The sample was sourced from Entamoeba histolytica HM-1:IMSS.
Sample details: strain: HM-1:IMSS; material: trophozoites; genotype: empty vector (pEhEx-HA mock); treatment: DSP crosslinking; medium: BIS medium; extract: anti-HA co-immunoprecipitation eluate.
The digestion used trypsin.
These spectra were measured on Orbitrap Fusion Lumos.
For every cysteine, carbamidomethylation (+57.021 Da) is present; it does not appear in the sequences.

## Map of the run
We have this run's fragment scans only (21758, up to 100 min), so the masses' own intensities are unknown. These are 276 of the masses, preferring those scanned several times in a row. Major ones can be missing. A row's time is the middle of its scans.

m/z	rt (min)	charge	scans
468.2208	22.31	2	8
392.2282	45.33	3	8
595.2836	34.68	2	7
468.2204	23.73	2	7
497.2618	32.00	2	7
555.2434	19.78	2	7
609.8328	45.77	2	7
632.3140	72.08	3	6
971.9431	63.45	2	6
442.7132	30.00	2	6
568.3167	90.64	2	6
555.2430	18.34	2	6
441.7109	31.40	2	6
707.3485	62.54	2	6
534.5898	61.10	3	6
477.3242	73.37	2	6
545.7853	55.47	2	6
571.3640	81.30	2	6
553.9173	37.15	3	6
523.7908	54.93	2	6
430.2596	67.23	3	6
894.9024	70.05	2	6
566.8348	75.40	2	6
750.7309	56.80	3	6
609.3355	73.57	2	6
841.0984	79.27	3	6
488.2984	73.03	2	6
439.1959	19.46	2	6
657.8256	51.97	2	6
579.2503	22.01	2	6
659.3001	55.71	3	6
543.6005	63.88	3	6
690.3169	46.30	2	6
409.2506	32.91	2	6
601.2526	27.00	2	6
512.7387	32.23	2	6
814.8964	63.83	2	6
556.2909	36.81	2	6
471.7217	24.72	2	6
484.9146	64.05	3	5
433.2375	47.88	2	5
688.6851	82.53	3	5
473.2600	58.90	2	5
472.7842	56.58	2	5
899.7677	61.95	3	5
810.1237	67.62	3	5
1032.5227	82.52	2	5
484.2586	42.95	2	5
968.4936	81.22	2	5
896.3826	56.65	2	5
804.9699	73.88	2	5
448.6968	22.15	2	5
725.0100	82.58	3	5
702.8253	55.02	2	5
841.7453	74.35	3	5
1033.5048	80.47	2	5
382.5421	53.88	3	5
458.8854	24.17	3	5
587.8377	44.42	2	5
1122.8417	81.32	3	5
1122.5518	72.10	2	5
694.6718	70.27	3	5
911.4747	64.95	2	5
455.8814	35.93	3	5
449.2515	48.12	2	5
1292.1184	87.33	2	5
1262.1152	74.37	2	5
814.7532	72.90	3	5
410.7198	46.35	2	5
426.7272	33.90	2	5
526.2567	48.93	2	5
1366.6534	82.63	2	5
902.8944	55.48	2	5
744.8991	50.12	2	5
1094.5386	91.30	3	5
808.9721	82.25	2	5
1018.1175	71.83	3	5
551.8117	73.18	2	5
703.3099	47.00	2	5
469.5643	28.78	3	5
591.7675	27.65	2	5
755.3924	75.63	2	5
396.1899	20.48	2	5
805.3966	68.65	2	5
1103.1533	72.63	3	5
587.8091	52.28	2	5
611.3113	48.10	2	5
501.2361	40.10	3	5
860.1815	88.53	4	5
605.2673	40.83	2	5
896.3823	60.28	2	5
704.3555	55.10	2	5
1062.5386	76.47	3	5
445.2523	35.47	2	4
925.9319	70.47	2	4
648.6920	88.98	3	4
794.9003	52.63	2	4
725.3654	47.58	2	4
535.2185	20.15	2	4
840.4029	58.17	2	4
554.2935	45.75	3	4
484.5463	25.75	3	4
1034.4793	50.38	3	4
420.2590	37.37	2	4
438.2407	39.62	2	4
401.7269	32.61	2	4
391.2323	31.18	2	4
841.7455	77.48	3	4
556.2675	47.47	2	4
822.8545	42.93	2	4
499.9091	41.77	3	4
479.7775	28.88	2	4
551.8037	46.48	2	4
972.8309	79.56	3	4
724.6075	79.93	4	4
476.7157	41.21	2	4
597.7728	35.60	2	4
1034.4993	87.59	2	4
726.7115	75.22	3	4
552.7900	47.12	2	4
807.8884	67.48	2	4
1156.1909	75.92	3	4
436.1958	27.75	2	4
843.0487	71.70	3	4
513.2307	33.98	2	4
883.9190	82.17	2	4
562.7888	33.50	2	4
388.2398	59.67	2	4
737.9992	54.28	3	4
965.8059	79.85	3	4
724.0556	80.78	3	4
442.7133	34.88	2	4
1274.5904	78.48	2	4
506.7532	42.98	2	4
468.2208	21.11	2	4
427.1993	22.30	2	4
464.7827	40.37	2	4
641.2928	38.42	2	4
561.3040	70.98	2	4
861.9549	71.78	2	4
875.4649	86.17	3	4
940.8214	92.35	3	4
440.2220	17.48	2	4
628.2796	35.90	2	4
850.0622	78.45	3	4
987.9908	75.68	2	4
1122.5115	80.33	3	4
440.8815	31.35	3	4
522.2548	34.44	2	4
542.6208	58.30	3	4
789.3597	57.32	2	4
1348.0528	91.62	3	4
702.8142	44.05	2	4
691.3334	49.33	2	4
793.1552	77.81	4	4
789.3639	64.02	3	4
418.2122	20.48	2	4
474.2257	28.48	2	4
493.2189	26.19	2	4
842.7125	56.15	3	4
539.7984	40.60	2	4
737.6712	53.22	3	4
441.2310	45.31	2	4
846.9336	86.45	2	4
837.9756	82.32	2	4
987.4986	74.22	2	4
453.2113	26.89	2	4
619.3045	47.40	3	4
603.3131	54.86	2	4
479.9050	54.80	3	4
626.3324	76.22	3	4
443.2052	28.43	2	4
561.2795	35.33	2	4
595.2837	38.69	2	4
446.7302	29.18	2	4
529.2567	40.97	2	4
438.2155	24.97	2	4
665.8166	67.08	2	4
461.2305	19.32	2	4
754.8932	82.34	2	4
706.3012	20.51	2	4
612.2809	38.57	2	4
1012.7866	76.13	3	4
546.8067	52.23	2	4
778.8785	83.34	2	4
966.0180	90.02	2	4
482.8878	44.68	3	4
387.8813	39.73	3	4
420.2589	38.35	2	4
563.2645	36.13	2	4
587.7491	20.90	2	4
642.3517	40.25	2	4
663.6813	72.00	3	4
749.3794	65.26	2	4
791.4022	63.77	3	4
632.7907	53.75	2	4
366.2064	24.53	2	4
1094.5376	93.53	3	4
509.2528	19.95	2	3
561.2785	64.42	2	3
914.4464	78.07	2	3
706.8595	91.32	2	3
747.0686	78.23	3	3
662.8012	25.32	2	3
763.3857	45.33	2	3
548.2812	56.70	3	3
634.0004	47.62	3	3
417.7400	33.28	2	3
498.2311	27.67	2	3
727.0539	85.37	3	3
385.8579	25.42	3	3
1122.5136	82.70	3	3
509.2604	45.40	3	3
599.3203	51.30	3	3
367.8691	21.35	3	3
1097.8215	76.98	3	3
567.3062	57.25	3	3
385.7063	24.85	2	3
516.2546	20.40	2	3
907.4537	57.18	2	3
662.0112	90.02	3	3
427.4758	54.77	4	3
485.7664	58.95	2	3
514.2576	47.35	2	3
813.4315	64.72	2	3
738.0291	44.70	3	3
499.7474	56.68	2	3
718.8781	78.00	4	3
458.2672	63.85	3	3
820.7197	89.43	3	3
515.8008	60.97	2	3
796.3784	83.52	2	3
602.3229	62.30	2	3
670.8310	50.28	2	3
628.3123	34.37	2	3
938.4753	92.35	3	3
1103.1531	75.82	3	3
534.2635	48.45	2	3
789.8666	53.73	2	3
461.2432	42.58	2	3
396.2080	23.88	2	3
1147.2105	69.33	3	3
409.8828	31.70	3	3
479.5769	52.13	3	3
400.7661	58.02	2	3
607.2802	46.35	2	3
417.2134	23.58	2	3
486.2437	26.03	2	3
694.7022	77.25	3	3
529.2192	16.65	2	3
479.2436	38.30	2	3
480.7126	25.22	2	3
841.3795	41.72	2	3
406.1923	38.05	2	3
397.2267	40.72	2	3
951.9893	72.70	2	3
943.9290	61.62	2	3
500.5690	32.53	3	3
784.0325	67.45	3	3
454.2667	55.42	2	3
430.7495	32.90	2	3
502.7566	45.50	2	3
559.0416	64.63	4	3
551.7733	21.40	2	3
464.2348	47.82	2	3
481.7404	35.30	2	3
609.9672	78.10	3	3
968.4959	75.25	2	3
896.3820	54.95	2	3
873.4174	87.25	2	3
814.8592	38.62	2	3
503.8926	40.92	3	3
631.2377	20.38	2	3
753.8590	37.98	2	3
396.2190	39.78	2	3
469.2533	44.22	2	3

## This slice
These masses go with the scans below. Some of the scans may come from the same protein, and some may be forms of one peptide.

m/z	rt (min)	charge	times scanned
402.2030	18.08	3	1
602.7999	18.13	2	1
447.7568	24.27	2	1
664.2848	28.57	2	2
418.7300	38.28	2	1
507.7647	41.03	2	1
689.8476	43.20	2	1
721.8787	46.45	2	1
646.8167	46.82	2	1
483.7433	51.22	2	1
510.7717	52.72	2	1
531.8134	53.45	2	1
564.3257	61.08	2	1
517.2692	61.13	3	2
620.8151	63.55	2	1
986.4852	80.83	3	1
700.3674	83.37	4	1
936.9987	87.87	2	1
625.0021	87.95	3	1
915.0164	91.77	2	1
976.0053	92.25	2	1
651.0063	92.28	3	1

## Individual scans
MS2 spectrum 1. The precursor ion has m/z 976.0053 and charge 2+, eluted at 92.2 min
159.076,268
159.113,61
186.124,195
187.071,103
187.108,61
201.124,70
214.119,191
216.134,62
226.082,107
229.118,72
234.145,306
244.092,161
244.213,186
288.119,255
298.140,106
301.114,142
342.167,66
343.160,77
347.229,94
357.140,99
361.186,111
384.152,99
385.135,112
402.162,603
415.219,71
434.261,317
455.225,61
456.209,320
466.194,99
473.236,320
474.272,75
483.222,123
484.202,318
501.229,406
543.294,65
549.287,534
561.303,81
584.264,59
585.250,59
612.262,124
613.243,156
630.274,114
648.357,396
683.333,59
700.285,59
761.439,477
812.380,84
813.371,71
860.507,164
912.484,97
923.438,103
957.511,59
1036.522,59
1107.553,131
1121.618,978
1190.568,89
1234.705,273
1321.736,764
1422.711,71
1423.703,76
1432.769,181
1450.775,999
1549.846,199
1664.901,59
Match: TGENVESIFNVLVDSISK (confident)
From: Rab family GTPase (EHI_045550, A0A8U0WPN9)
Explained peaks: 159.076 (b2) | 186.124 (internal-NV-CO) | 187.071 (internal-GE) | 201.124 (internal-SI) | 214.119 (internal-NV) | 216.134 (y2-H2O) | 226.082 (internal-EN-H2O) | 229.118 (internal-VE) | 234.145 (y2) | 244.092 (internal-EN) | 288.119 (b3) | 301.114 (internal-GEN) | 343.160 (internal-ENV) | 347.229 (y3) | 361.186 (internal-FNV) | 384.152 (b4-H2O) | 385.135 (b4-NH3) | 402.162 (b4) | 434.261 (y4) | 473.236 (a5) | 474.272 (internal-IFNV) | 483.222 (b5-H2O) | 484.202 (b5-NH3) | 501.229 (b5) | 549.287 (y5) | 612.262 (b6-H2O) | 613.243 (b6-NH3) | 630.274 (b6) | 648.357 (y6) | 700.285 (b7-NH3) | 761.439 (y7) | 812.380 (b8-H2O) | 860.507 (y8) | 1121.618 (y10) | 1190.568 (b11) | 1234.705 (y11) | 1321.736 (y12) | 1432.769 (y13-H2O) | 1450.775 (y13) | 1549.846 (y14)
Probable co-eluting peptide: SVLDLTDVAIAWGTEFGR (2+), giving 187.108 (b2) | 415.219 (b4) | 923.438 (y8) | 1036.522 (y9) | 1107.553 (y10)

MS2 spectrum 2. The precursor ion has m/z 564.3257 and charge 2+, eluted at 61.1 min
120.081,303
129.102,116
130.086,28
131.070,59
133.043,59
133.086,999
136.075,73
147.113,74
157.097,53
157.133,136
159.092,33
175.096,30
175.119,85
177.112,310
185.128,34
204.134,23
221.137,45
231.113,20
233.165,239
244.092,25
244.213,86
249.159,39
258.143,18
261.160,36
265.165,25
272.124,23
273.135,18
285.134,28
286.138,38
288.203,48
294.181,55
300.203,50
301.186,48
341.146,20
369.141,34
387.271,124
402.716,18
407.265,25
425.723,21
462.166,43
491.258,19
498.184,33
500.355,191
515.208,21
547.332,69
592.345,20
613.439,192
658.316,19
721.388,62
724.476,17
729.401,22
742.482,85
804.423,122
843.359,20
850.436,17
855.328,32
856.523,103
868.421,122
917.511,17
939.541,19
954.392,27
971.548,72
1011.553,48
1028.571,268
Match: VGDNELIVLR (confident)
From: T-complex protein 1 subunit alpha (EHI_155220, C4LW75)
Explained peaks: 129.102 (a2) | 157.097 (b2) | 175.119 (y1) | 272.124 (b3) | 288.203 (y2) | 369.141 (b4-NH3) | 387.271 (y3) | 498.184 (b5-NH3) | 500.355 (y4) | 515.208 (b5) | 613.439 (y5) | 724.476 (y6-H2O) | 742.482 (y6) | 856.523 (y7) | 971.548 (y8) | 1011.553 (y9-NH3) | 1028.571 (y9)
Probable co-eluting peptide: FIM(ox)ENALFK (2+), giving 147.113 (y1) | 261.160 (b2) | 294.181 (y2) | 407.265 (y3) | 592.345 (y5) | 721.388 (y6) | 868.421 (y7)

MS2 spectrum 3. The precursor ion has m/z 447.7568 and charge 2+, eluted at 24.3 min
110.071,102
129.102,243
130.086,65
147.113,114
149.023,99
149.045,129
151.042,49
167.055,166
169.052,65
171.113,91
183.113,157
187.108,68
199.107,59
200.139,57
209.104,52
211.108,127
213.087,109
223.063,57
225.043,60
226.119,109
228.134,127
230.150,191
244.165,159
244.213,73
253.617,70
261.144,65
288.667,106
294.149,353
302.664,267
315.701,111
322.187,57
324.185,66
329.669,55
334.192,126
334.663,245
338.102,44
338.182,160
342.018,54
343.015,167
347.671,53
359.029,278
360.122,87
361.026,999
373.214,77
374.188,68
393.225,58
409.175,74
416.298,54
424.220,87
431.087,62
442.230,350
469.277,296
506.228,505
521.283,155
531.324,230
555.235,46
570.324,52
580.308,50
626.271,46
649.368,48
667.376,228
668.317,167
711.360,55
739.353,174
Match: LNPTPQPK (confident)
From: T-complex protein 1 subunit alpha (EHI_155220, C4LW75)
Explained peaks: 129.102 (y1-H2O) | 130.086 (y1-NH3) | 147.113 (y1) | 200.139 (a2) | 211.108 (b2-NH3) | 228.134 (b2) | 244.165 (y2) | 334.192 (y6++) | 469.277 (y4) | 570.324 (y5) | 649.368 (y6-H2O) | 667.376 (y6)
Probable co-eluting peptide: IAHAQM(ox)AVPDM(ox)K (3+), giving 294.149 (y2) | 322.187 (b3) | 393.225 (b4) | 409.175 (y3) | 506.228 (y4) | 521.283 (b5) | 668.317 (b6) | 739.353 (b7)

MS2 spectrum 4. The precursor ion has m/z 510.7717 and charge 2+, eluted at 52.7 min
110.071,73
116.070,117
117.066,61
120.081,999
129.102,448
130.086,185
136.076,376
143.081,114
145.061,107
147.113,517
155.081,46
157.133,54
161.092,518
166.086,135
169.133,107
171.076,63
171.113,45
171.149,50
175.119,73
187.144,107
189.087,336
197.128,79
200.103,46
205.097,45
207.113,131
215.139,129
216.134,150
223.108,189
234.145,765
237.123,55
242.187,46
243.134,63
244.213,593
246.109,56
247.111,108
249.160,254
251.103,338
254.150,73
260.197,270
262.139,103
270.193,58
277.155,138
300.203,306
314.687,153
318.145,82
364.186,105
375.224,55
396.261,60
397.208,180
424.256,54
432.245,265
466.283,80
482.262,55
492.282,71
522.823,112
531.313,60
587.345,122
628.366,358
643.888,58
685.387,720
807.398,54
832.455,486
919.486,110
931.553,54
Match: TSFGPVGLDK (confident)
From: T-complex protein 1 subunit alpha (EHI_155220, C4LW75)
Explained peaks: 120.081 (immonium F) | 129.102 (y1-H2O) | 130.086 (y1-NH3) | 147.113 (y1) | 155.081 (internal-GP) | 161.092 (a2) | 169.133 (internal-PV-CO) | 171.076 (b2-H2O) | 171.113 (internal-GL) | 189.087 (b2) | 197.128 (internal-PV) | 205.097 (internal-FG) | 254.150 (internal-GPV) | 262.139 (y2) | 314.687 (y6++) | 318.145 (b3-H2O) | 375.224 (y3) | 432.245 (y4) | 482.262 (internal-PVGLD) | 531.313 (y5) | 628.366 (y6) | 685.387 (y7) | 832.455 (y8) | 919.486 (y9)

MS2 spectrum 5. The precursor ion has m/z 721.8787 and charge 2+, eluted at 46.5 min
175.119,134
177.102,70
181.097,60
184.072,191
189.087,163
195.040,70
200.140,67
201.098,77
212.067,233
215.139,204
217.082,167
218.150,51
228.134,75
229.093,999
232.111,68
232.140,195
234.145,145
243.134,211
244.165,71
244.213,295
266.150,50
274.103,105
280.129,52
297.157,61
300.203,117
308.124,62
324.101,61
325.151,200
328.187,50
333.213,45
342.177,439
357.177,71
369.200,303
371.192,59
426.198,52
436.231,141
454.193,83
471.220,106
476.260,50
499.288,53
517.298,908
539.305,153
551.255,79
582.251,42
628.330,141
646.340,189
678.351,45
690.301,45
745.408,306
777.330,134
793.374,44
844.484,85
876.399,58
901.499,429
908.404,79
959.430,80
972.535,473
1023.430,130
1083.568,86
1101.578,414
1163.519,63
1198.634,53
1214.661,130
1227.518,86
Match: NNLEAGVVEPSVSK (confident)
From: T-complex protein 1 subunit alpha (EHI_155220, C4LW75)
Explained peaks: 200.140 (internal-NL-CO) | 201.098 (a2) | 212.067 (b2-NH3) | 215.139 (internal-LE-CO) | 228.134 (internal-NL) | 229.093 (b2) | 234.145 (y2) | 243.134 (internal-LE) | 325.151 (b3-NH3) | 328.187 (internal-VVE) | 333.213 (y3) | 342.177 (b3) | 357.177 (internal-NLE) | 371.192 (internal-LEAG) | 454.193 (b4-NH3) | 471.220 (b4) | 499.288 (y5-H2O) | 517.298 (y5) | 582.251 (b6-NH3) | 628.330 (y6-H2O) | 646.340 (y6) | 745.408 (y7) | 844.484 (y8) | 901.499 (y9) | 972.535 (y10) | 1083.568 (y11-H2O) | 1101.578 (y11) | 1214.661 (y12)

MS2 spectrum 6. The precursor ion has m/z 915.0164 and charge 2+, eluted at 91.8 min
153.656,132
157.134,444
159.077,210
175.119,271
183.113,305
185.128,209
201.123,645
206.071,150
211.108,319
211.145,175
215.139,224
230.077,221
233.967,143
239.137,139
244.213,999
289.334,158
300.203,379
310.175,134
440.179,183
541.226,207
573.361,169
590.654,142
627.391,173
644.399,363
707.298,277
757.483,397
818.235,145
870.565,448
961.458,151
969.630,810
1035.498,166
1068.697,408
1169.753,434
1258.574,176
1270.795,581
Match: EVGDGTTTVVILAAELLK (probable)
From: T-complex protein 1 subunit alpha (EHI_155220, C4LW75)
Explained peaks: 157.134 (internal-LA-CO) | 159.077 (internal-GT) | 185.128 (internal-LA) | 201.123 (a2) | 211.108 (b2-H2O) | 230.077 (internal-GDG) | 440.179 (b5-H2O) | 541.226 (b6-H2O) | 573.361 (y5) | 627.391 (y12-NH3++) | 644.399 (y6) | 757.483 (y7) | 870.565 (y8) | 969.630 (y9) | 1068.697 (y10) | 1169.753 (y11) | 1270.795 (y12)

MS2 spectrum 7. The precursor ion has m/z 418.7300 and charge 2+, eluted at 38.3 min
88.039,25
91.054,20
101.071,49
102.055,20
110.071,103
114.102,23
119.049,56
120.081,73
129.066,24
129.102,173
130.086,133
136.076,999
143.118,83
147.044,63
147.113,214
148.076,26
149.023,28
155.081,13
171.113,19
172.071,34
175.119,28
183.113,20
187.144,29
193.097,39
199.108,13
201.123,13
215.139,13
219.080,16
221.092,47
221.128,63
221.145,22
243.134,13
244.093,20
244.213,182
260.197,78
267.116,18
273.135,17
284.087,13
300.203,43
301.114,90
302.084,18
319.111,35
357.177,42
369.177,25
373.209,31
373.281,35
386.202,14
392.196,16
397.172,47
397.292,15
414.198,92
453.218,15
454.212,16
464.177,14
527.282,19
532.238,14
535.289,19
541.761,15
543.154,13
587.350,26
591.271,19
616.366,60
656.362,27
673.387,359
Match: YGNELIK (confident)
From: T-complex protein 1 subunit alpha (EHI_155220, C4LW75)
Explained peaks: 102.055 (immonium E) | 129.102 (y1-H2O) | 130.086 (y1-NH3) | 136.076 (immonium Y) | 147.113 (y1) | 172.071 (internal-GN) | 193.097 (a2) | 215.139 (internal-EL-CO) | 221.092 (b2) | 243.134 (internal-EL) | 244.093 (internal-NE) | 260.197 (y2) | 301.114 (internal-GNE) | 357.177 (internal-NEL) | 373.281 (y3) | 414.198 (internal-GNEL) | 464.177 (b4) | 616.366 (y5) | 656.362 (y6-NH3) | 673.387 (y6)

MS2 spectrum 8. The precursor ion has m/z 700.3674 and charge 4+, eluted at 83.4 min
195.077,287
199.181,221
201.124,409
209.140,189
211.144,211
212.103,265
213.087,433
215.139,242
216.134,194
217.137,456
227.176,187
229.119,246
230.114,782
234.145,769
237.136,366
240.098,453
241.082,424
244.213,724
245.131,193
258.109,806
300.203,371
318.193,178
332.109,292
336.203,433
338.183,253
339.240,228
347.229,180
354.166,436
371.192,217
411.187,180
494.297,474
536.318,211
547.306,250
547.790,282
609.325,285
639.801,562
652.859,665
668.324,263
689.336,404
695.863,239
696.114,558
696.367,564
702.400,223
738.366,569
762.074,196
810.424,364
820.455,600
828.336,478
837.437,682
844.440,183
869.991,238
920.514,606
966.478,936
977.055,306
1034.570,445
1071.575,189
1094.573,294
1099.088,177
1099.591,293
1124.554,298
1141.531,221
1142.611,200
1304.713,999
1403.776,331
Match: QELGSSEDITVHVVPLKEVEDFLSK (confident)
From: MuT/nudix family protein (EHI_097930, C4M491)
Explained peaks: 201.124 (internal-TV) | 209.140 (internal-VH-CO) | 211.144 (internal-PL) | 215.139 (internal-IT) | 216.134 (y2-H2O) | 229.119 (internal-DI) | 230.114 (a2) | 234.145 (y2) | 237.136 (internal-VH) | 240.098 (b2-H2O) | 241.082 (b2-NH3) | 258.109 (b2) | 332.109 (internal-SED) | 336.203 (internal-VHV) | 338.183 (internal-TVH) | 339.240 (internal-PLK) | 347.229 (y3) | 354.166 (b3-NH3) | 371.192 (b3) | 411.187 (b4-NH3) | 494.297 (y4) | 547.306 (y14+++) | 547.790 (y9++) | 609.325 (y5) | 639.801 (b12-H2O++) | 652.859 (y11++) | 689.336 (b13-H2O++) | 695.863 (precursor-H2O++++) | 696.114 (precursor-NH3++++) | 696.367 (precursor-NH3++++ iso1) | 702.400 (y12++) | 738.366 (y6) | 762.074 (y20+++) | 820.455 (y14++) | 828.336 (b8-H2O) | 837.437 (y7) | 869.991 (y15++) | 920.514 (y16++) | 966.478 (y8) | 977.055 (y17++) | 1034.570 (y18++) | 1094.573 (y9) | 1099.088 (y19++) | 1099.591 (y19++ iso1) | 1141.531 (b11-H2O) | 1142.611 (y20++) | 1304.713 (y11) | 1403.776 (y12)

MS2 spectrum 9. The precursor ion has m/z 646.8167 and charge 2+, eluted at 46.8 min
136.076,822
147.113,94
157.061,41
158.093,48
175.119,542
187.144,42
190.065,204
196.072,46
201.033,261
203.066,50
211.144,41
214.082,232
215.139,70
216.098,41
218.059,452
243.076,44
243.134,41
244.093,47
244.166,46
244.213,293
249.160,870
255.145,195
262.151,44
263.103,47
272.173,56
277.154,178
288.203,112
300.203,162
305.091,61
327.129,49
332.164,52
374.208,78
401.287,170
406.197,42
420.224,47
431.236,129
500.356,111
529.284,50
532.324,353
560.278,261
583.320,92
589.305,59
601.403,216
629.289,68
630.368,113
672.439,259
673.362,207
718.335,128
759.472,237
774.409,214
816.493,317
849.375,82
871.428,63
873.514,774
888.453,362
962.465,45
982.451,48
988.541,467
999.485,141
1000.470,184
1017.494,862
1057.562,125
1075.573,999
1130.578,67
Match: GCSDGGSATVLLR (confident)
From: T-complex protein 1 subunit alpha (EHI_155220, C4LW75)
Explained peaks: 158.093 (y1-NH3) | 175.119 (y1) | 190.065 (a2) | 203.066 (internal-SD) | 216.098 (internal-GSA) | 218.059 (b2) | 288.203 (y2) | 305.091 (b3) | 401.287 (y3) | 500.356 (y4) | 529.284 (y11-H2O++) | 601.403 (y5) | 672.439 (y6) | 759.472 (y7) | 816.493 (y8) | 873.514 (y9) | 988.541 (y10) | 1057.562 (y11-H2O) | 1075.573 (y11)
Probable co-eluting peptide: YIENTIENAAR (2+), giving 277.154 (b2) | 406.197 (b3) | 431.236 (y4) | 560.278 (y5) | 673.362 (y6) | 774.409 (y7) | 888.453 (y8) | 1017.494 (y9) | 1130.578 (y10)

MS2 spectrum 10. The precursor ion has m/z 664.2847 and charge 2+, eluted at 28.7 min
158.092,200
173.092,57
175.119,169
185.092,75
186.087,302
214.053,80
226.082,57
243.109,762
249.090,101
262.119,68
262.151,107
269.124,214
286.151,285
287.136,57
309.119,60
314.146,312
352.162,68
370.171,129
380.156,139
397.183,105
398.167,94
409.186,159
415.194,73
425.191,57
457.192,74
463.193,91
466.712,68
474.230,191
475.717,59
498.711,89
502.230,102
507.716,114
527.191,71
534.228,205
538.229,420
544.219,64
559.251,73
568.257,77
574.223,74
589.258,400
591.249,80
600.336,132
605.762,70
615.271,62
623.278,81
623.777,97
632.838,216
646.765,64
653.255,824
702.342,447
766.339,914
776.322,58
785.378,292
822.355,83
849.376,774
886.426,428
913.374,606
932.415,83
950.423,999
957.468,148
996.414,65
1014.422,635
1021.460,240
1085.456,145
Match: GANATM(ox)LDEM(ox)SR (confident)
From: T-complex protein 1 subunit alpha (EHI_155220, C4LW75)
Explained peaks: 158.092 (y1-NH3) | 173.092 (internal-AT) | 175.119 (y1) | 186.087 (internal-AN) | 226.082 (b3-NH3) | 243.109 (b3) | 249.090 (internal-TM(ox)) | 262.151 (y2) | 269.124 (internal-NAT-H2O) | 286.151 (a4) | 287.136 (internal-NAT) | 314.146 (b4) | 397.183 (b5-H2O) | 398.167 (b5-NH3) | 409.186 (y3) | 415.194 (b5) | 425.191 (y7-CH4SO++) | 457.192 (y7++) | 474.230 (y4-CH4SO) | 475.717 (y8-CH4SO++) | 498.711 (y8-H2O++) | 507.716 (y8++) | 534.228 (y9-H2O++) | 538.229 (y4) | 544.219 (b6-H2O) | 589.258 (y5-CH4SO) | 591.249 (y10-H2O++) | 653.255 (y5) | 702.342 (y6-CH4SO) | 766.339 (y6) | 849.376 (y7-CH4SO) | 913.374 (y7) | 950.423 (y8-CH4SO) | 996.414 (y8-H2O) | 1014.422 (y8) | 1021.460 (y9-CH4SO) | 1085.456 (y9)

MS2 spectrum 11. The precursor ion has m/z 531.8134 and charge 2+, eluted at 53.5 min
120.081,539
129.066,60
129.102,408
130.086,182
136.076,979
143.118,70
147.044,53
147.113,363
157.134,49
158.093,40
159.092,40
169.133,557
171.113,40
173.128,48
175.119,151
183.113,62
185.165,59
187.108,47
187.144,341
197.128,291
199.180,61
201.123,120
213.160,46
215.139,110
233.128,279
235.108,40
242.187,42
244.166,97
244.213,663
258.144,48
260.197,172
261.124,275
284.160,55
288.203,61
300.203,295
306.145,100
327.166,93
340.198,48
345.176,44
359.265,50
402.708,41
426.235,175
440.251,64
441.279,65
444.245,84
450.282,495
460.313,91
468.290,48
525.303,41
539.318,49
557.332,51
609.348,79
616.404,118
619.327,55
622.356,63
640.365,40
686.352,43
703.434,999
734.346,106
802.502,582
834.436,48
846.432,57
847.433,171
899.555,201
Match: YPVSGVTVLK (confident)
From: T-complex protein 1 subunit alpha (EHI_155220, C4LW75)
Explained peaks: 129.102 (y1-H2O) | 130.086 (y1-NH3) | 136.076 (immonium Y) | 147.113 (y1) | 169.133 (internal-PV-CO) | 173.128 (internal-VT-CO) | 183.113 (internal-VT-H2O) | 185.165 (internal-VL-CO) | 187.108 (internal-VS) | 197.128 (internal-PV) | 201.123 (internal-VT) | 213.160 (internal-VL) | 233.128 (a2) | 242.187 (y2-H2O) | 258.144 (internal-GVT) | 260.197 (y2) | 261.124 (b2) | 284.160 (internal-PVS) | 345.176 (internal-SGVT) | 359.265 (y3) | 440.251 (internal-PVSGV) | 441.279 (y9-H2O++) | 450.282 (y9++) | 460.313 (y4) | 616.404 (y6) | 686.352 (b7-H2O) | 703.434 (y7) | 802.502 (y8) | 899.555 (y9)

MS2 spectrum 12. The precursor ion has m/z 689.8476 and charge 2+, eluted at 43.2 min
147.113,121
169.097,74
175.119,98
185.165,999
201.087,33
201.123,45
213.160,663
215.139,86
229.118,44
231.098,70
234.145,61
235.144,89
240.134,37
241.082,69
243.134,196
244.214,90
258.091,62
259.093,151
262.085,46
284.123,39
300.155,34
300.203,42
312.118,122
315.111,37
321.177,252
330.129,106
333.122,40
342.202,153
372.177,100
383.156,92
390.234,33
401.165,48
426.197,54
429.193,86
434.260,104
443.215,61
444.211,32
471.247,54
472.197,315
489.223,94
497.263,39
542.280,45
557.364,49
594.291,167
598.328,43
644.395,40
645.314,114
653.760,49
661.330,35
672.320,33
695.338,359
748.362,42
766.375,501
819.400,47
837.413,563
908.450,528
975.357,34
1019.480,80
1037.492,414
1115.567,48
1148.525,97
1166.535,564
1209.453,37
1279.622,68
Match: VLEEAAATCISSK (confident)
From: T-complex protein 1 subunit alpha (EHI_155220, C4LW75)
Explained peaks: 147.113 (y1) | 185.165 (a2) | 201.087 (internal-EA) | 201.123 (internal-IS) | 213.160 (b2) | 215.139 (internal-LE-CO) | 231.098 (internal-EE-CO) | 234.145 (y2) | 241.082 (internal-EE-H2O) | 243.134 (internal-LE) | 259.093 (internal-EE) | 262.085 (internal-TC) | 312.118 (internal-EEA-H2O) | 315.111 (internal-ATC-H2O) | 321.177 (y3) | 330.129 (internal-EEA) | 333.122 (internal-ATC) | 342.202 (b3) | 372.177 (internal-LEE) | 401.165 (internal-EEAA) | 434.260 (y4) | 443.215 (internal-LEEA) | 471.247 (b4) | 542.280 (b5) | 594.291 (y5) | 695.338 (y6) | 748.362 (y7-H2O) | 766.375 (y7) | 819.400 (y8-H2O) | 837.413 (y8) | 908.450 (y9) | 1019.480 (y10-H2O) | 1037.492 (y10) | 1148.525 (y11-H2O) | 1166.535 (y11) | 1279.622 (y12)

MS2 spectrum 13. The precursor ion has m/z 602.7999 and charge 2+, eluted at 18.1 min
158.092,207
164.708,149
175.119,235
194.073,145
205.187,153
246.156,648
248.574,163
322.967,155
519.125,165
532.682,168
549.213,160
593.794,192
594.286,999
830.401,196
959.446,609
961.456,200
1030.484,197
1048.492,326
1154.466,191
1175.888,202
Match: RSEAGETVEAR (confident)
From: MuT/nudix family protein (EHI_097930, C4M491)
Explained peaks: 158.092 (y1-NH3) | 175.119 (y1) | 246.156 (y2) | 593.794 (precursor-H2O++) | 594.286 (precursor-NH3++) | 830.401 (b8) | 959.446 (b9) | 961.456 (y9) | 1030.484 (b10) | 1048.492 (y10)

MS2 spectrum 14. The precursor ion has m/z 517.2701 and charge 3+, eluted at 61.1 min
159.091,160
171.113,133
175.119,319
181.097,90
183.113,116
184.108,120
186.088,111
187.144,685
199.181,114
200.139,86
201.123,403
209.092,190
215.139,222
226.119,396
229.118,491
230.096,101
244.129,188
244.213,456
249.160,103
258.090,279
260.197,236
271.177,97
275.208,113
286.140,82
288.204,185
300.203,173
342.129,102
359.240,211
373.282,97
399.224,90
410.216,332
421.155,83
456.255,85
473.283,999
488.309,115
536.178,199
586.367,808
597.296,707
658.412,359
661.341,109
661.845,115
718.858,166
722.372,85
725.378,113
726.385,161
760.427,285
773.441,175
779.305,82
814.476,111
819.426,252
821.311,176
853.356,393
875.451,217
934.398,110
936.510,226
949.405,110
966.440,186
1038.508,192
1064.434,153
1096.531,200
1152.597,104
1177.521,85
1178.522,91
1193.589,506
Match: IDKPCYDGLDLIK (confident)
From: T-complex protein 1 subunit alpha (EHI_155220, C4LW75)
Explained peaks: 187.144 (y3++) | 201.123 (a2) | 229.118 (b2) | 260.197 (y2) | 286.140 (internal-DGL) | 373.282 (y3) | 399.224 (internal-GLDL) | 421.155 (internal-PCY) | 488.309 (y4) | 536.178 (internal-PCYD) | 597.296 (y10++) | 658.412 (y6) | 661.341 (y11++) | 661.845 (y11++ iso1) | 718.858 (y12++) | 773.441 (y7) | 936.510 (y8) | 949.405 (b8) | 1096.531 (y9) | 1177.521 (b10) | 1178.522 (b10 iso1) | 1193.589 (y10)

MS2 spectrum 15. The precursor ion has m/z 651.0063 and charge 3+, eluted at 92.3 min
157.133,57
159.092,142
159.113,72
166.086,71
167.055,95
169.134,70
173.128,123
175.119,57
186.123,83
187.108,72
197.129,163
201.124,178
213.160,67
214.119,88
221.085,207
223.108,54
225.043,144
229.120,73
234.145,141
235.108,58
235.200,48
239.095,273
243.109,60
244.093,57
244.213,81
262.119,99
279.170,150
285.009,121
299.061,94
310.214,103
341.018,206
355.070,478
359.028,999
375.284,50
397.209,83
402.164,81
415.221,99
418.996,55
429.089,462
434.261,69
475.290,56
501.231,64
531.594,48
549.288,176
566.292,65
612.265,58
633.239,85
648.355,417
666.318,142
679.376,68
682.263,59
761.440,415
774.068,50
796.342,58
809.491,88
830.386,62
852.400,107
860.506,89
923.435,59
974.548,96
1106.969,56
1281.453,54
The same neutral mass as scan 1, at another charge and at about the same time. The peaks in common include that scan's b4, b5, y2, y4, y5, y6, y7 and y8.
Match: TGENVESIFNVLVDSISK (confident)
From: Rab family GTPase (EHI_045550, A0A8U0WPN9)
Explained peaks: 234.145 (y2) | 402.164 (b4) | 434.261 (y4) | 501.231 (b5) | 549.288 (y5) | 612.265 (b6-H2O) | 648.355 (y6) | 761.440 (y7) | 830.386 (b8) | 860.506 (y8) | 974.548 (y9)
Probable co-eluting peptide: SVLDLTDVAIAWGTEFGR (3+), giving 175.119 (y1) | 187.108 (b2) | 415.221 (b4) | 666.318 (y6) | 852.400 (y7) | 923.435 (y8)

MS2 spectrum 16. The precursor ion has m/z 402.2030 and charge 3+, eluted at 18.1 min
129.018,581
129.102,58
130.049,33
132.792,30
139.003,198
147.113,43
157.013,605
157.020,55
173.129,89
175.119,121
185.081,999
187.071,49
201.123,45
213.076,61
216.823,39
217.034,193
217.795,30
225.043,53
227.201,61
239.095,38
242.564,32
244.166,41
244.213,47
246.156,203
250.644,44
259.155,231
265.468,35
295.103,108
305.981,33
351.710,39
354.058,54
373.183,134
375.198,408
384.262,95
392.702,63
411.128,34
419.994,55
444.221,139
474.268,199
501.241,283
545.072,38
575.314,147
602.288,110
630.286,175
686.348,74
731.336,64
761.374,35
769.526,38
Match: RSEAGETVEAR (confident)
From: MuT/nudix family protein (EHI_097930, C4M491)
Explained peaks: 175.119 (y1) | 246.156 (y2) | 373.183 (b3) | 375.198 (y3) | 444.221 (b4) | 474.268 (y4) | 501.241 (b5) | 575.314 (y5) | 602.288 (a6) | 630.286 (b6) | 686.348 (y6-H2O) | 731.336 (b7) | 761.374 (y7)

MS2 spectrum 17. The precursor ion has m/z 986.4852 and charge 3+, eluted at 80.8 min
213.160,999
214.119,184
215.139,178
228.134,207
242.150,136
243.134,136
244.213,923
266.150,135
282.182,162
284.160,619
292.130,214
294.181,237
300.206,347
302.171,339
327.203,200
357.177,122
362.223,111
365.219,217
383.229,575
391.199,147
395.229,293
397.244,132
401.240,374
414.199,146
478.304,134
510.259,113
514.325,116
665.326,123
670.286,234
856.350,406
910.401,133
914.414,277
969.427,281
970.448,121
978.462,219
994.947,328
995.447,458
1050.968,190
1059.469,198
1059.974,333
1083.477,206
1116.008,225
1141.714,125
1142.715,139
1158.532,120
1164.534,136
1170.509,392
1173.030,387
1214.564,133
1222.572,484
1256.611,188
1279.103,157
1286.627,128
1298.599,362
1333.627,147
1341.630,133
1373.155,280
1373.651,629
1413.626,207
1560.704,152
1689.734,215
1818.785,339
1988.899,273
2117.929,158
Match: VISTLVNLEGIEEFDKSNLGECDTFK (confident)
From: T-complex protein 1 subunit alpha (EHI_155220, C4LW75)
Explained peaks: 213.160 (b2) | 214.119 (internal-VN) | 215.139 (internal-TL) | 228.134 (internal-NL) | 243.134 (internal-LE) | 282.182 (b3-H2O) | 284.160 (internal-IST-H2O) | 294.181 (y2) | 302.171 (internal-IST) | 327.203 (internal-LVN) | 357.177 (internal-NLE) | 383.229 (b4-H2O) | 391.199 (internal-FDK) | 395.229 (y3) | 401.240 (b4) | 414.199 (internal-NLEG) | 510.259 (y4) | 514.325 (b5) | 670.286 (y5) | 856.350 (y7) | 969.427 (y8) | 994.947 (y17++) | 995.447 (y17++ iso1) | 1050.968 (y18-NH3++) | 1059.469 (y18++) | 1059.974 (y18++ iso1) | 1083.477 (y9) | 1116.008 (y19++) | 1164.534 (y20-NH3++) | 1170.509 (y10) | 1173.030 (y20++) | 1222.572 (y21++) | 1279.103 (y22++) | 1298.599 (y11) | 1373.155 (y24++) | 1373.651 (y24++ iso1) | 1413.626 (y12) | 1560.704 (y13) | 1689.734 (y14) | 1818.785 (y15) | 1988.899 (y17) | 2117.929 (y18)

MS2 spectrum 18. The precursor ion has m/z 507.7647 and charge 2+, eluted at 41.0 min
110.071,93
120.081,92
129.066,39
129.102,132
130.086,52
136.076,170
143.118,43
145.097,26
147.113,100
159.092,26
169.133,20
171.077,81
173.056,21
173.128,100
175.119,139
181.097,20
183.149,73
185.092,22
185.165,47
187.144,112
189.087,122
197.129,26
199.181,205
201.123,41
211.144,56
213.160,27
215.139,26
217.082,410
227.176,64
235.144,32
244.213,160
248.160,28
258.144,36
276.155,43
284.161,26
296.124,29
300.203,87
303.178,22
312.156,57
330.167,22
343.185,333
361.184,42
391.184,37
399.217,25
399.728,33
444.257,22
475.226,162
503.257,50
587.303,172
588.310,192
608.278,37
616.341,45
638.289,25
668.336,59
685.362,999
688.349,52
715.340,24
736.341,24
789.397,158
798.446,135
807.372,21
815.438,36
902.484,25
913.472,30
Match: TDLPLNGER (confident)
From: T-complex protein 1 subunit alpha (EHI_155220, C4LW75)
Explained peaks: 175.119 (y1) | 183.149 (internal-LP-CO) | 189.087 (a2) | 211.144 (internal-LP) | 217.082 (b2) | 312.156 (b3-H2O) | 330.167 (b3) | 343.185 (y6++) | 361.184 (y3) | 399.728 (y7++) | 475.226 (y4) | 588.310 (y5) | 668.336 (y6-NH3) | 685.362 (y6) | 798.446 (y7) | 913.472 (y8)
Probable co-eluting peptide: LLTTPVDEK (2+), giving 147.113 (y1) | 227.176 (b2) | 276.155 (y2) | 391.184 (y3) | 587.303 (y5) | 688.349 (y6) | 789.397 (y7) | 902.484 (y8)

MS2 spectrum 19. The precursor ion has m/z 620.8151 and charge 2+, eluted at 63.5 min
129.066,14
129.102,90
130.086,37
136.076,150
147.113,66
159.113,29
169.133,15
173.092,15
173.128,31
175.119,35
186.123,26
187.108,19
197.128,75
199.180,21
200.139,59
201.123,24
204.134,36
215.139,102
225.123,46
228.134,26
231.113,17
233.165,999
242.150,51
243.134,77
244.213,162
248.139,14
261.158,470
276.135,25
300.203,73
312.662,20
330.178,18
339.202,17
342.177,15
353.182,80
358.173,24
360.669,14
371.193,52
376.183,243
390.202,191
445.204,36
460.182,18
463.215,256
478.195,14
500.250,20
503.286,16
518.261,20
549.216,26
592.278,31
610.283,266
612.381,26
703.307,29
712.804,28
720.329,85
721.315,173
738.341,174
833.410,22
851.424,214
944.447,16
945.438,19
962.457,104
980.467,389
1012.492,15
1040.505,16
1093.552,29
Match: unidentified

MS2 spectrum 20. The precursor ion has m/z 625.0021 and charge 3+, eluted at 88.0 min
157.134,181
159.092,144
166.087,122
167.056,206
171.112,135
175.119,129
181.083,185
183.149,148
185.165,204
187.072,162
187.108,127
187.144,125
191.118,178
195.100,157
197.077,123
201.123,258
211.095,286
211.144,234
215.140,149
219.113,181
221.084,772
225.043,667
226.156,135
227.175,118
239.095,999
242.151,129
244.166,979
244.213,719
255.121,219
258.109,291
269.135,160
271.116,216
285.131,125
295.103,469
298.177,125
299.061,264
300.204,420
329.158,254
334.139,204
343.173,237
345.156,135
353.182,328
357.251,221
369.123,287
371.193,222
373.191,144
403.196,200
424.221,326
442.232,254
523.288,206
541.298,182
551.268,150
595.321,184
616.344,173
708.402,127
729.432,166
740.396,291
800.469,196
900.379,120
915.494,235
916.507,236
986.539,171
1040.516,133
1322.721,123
Match: EQLAVQAFADALCVIPK (confident)
From: T-complex protein 1 subunit alpha (EHI_155220, C4LW75)
Explained peaks: 226.156 (y2-H2O) | 244.166 (y2) | 258.109 (b2) | 334.139 (internal-FAD) | 353.182 (b3-H2O) | 357.251 (y3) | 371.193 (b3) | 373.191 (internal-LCV) | 424.221 (b4-H2O) | 442.232 (b4) | 523.288 (b5-H2O) | 541.298 (b5) | 616.344 (y5) | 729.432 (y6) | 740.396 (b7) | 800.469 (y7) | 915.494 (y8) | 986.539 (y9)

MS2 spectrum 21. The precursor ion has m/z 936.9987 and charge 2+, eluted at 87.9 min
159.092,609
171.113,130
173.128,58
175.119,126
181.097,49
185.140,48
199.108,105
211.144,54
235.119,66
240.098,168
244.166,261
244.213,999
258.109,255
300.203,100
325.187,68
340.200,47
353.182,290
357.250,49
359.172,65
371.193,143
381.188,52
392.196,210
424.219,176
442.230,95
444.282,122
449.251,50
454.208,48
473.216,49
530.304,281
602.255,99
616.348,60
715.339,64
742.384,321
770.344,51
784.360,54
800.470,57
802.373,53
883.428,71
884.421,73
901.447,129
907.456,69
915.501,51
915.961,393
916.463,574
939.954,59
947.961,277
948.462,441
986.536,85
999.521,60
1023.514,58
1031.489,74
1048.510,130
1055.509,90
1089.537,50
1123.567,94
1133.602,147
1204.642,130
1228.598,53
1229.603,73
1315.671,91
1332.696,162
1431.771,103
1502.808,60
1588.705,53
Same neutral mass as scan 20, at another charge and at about the same time. Shared peaks include scan 20's b3, b4, y2, y3, y5, y7, y8 and y9.
Match: EQLAVQAFADALCVIPK (confident)
From: T-complex protein 1 subunit alpha (EHI_155220, C4LW75)
Explained peaks: 240.098 (b2-H2O) | 244.166 (y2) | 258.109 (b2) | 353.182 (b3-H2O) | 357.250 (y3) | 371.193 (b3) | 424.219 (b4-H2O) | 442.230 (b4) | 449.251 (y8-H2O++) | 616.348 (y5) | 800.470 (y7) | 915.501 (y8) | 986.536 (y9) | 1055.509 (b10-H2O) | 1133.602 (y10) | 1204.642 (y11) | 1315.671 (y12-NH3) | 1332.696 (y12) | 1431.771 (y13) | 1502.808 (y14)

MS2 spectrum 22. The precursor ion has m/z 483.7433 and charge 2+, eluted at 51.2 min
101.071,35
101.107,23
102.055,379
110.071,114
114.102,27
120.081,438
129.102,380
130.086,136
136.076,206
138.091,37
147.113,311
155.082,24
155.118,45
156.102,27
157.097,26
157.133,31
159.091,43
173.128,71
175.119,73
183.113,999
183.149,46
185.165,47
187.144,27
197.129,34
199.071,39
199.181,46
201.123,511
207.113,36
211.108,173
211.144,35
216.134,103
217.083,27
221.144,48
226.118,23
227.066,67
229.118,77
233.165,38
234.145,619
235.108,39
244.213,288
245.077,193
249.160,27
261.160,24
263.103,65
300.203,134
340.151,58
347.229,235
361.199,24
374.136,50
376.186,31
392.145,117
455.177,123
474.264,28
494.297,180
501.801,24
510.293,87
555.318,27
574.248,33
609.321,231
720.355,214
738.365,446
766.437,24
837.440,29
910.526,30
Against scan 8, this peptide measures about 1831.97 Da lighter. Shared peaks include that scan's y2, y3, y4, y5, y6 and y7.
Match: EVEDFLSK (confident)
From: MuT/nudix family protein (EHI_097930, C4M491)
Explained peaks: 101.107 (immonium K) | 102.055 (a1) | 120.081 (immonium F) | 129.102 (y1-H2O) | 130.086 (y1-NH3) | 147.113 (y1) | 201.123 (a2) | 211.108 (b2-H2O) | 216.134 (y2-H2O) | 217.083 (internal-ED-CO) | 227.066 (internal-ED-H2O) | 229.118 (b2) | 233.165 (internal-FL-CO) | 234.145 (y2) | 235.108 (internal-DF-CO) | 245.077 (internal-ED) | 261.160 (internal-FL) | 263.103 (internal-DF) | 340.151 (b3-H2O) | 347.229 (y3) | 374.136 (internal-EDF-H2O) | 376.186 (internal-DFL) | 392.145 (internal-EDF) | 455.177 (b4-H2O) | 494.297 (y4) | 609.321 (y5) | 720.355 (y6-H2O) | 738.365 (y6) | 837.440 (y7)

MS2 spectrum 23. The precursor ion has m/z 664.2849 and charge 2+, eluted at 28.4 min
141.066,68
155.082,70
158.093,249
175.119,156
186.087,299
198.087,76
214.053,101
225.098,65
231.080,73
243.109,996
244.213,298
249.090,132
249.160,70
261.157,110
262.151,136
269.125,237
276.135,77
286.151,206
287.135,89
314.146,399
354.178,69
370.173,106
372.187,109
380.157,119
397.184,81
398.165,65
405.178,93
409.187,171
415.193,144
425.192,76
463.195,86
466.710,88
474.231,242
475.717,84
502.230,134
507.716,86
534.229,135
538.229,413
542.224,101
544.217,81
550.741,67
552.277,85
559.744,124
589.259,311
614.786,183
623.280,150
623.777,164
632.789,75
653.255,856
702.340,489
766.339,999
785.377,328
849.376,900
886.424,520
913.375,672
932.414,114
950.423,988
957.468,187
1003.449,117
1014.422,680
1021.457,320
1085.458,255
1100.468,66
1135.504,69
The same precursor as scan 10 and at about the same time. The peaks in common include scan 10's y3, y4, y5, y6, y7, y8, y8++ and y9.
Match: GANATM(ox)LDEM(ox)SR (confident)
From: T-complex protein 1 subunit alpha (EHI_155220, C4LW75)
Explained peaks: 158.093 (y1-NH3) | 175.119 (y1) | 186.087 (internal-AN) | 225.098 (b3-H2O) | 231.080 (internal-TM(ox)-H2O) | 243.109 (b3) | 249.090 (internal-TM(ox)) | 262.151 (y2) | 269.125 (internal-NAT-H2O) | 286.151 (a4) | 287.135 (internal-NAT) | 314.146 (b4) | 397.184 (b5-H2O) | 398.165 (b5-NH3) | 409.187 (y3) | 415.193 (b5) | 474.231 (y4-CH4SO) | 475.717 (y8-CH4SO++) | 507.716 (y8++) | 534.229 (y9-H2O++) | 538.229 (y4) | 544.217 (b6-H2O) | 589.259 (y5-CH4SO) | 653.255 (y5) | 702.340 (y6-CH4SO) | 766.339 (y6) | 849.376 (y7-CH4SO) | 913.375 (y7) | 950.423 (y8-CH4SO) | 1014.422 (y8) | 1021.457 (y9-CH4SO) | 1085.458 (y9) | 1135.504 (y10-CH4SO)

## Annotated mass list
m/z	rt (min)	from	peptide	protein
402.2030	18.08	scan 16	RSEAGETVEAR	MuT/nudix family protein (C4M491)
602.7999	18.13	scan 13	RSEAGETVEAR	MuT/nudix family protein (C4M491)
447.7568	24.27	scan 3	LNPTPQPK	T-complex protein 1 subunit alpha (C4LW75)
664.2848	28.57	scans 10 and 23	GANATM(ox)LDEM(ox)SR	T-complex protein 1 subunit alpha (C4LW75)
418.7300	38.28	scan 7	YGNELIK	T-complex protein 1 subunit alpha (C4LW75)
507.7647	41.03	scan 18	TDLPLNGER	T-complex protein 1 subunit alpha (C4LW75)
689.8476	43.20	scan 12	VLEEAAATCISSK	T-complex protein 1 subunit alpha (C4LW75)
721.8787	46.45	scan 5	NNLEAGVVEPSVSK	T-complex protein 1 subunit alpha (C4LW75)
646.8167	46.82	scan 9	GCSDGGSATVLLR	T-complex protein 1 subunit alpha (C4LW75)
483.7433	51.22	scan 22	EVEDFLSK	MuT/nudix family protein (C4M491)
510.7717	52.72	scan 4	TSFGPVGLDK	T-complex protein 1 subunit alpha (C4LW75)
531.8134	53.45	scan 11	YPVSGVTVLK	T-complex protein 1 subunit alpha (C4LW75)
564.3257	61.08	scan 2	VGDNELIVLR	T-complex protein 1 subunit alpha (C4LW75)
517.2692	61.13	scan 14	IDKPCYDGLDLIK	T-complex protein 1 subunit alpha (C4LW75)
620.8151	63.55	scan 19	unassigned	-
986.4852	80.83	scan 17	VISTLVNLEGIEEFDKSNLGECDTFK	T-complex protein 1 subunit alpha (C4LW75)
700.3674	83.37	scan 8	QELGSSEDITVHVVPLKEVEDFLSK	MuT/nudix family protein (C4M491)
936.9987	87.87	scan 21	EQLAVQAFADALCVIPK	T-complex protein 1 subunit alpha (C4LW75)
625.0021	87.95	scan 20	EQLAVQAFADALCVIPK	T-complex protein 1 subunit alpha (C4LW75)
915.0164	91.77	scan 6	EVGDGTTTVVILAAELLK	T-complex protein 1 subunit alpha (C4LW75)
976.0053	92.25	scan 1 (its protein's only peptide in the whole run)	TGENVESIFNVLVDSISK	Rab family GTPase (A0A8U0WPN9) (rests on one peptide)
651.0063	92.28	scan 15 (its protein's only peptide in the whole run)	TGENVESIFNVLVDSISK	Rab family GTPase (A0A8U0WPN9) (rests on one peptide)

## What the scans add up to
- Scans 2, 3, 4, 5, 6, 7, 9, 10, 11, 12, 14, 17, 18, 20, 21 and 23: 14 peptides of T-complex protein 1 subunit alpha (EHI_155220, C4LW75). These scans cover residues 6-14, 37-46, 88-112, 149-161, 192-201, 329-354, 358-392, 436-452, 479-491, 496-509 and 532-539 of its 544 residues.
- Scans 8, 13, 16 and 22: 3 peptides of MuT/nudix family protein (EHI_097930, C4M491). These scans cover residues 159-194 of its 209 residues.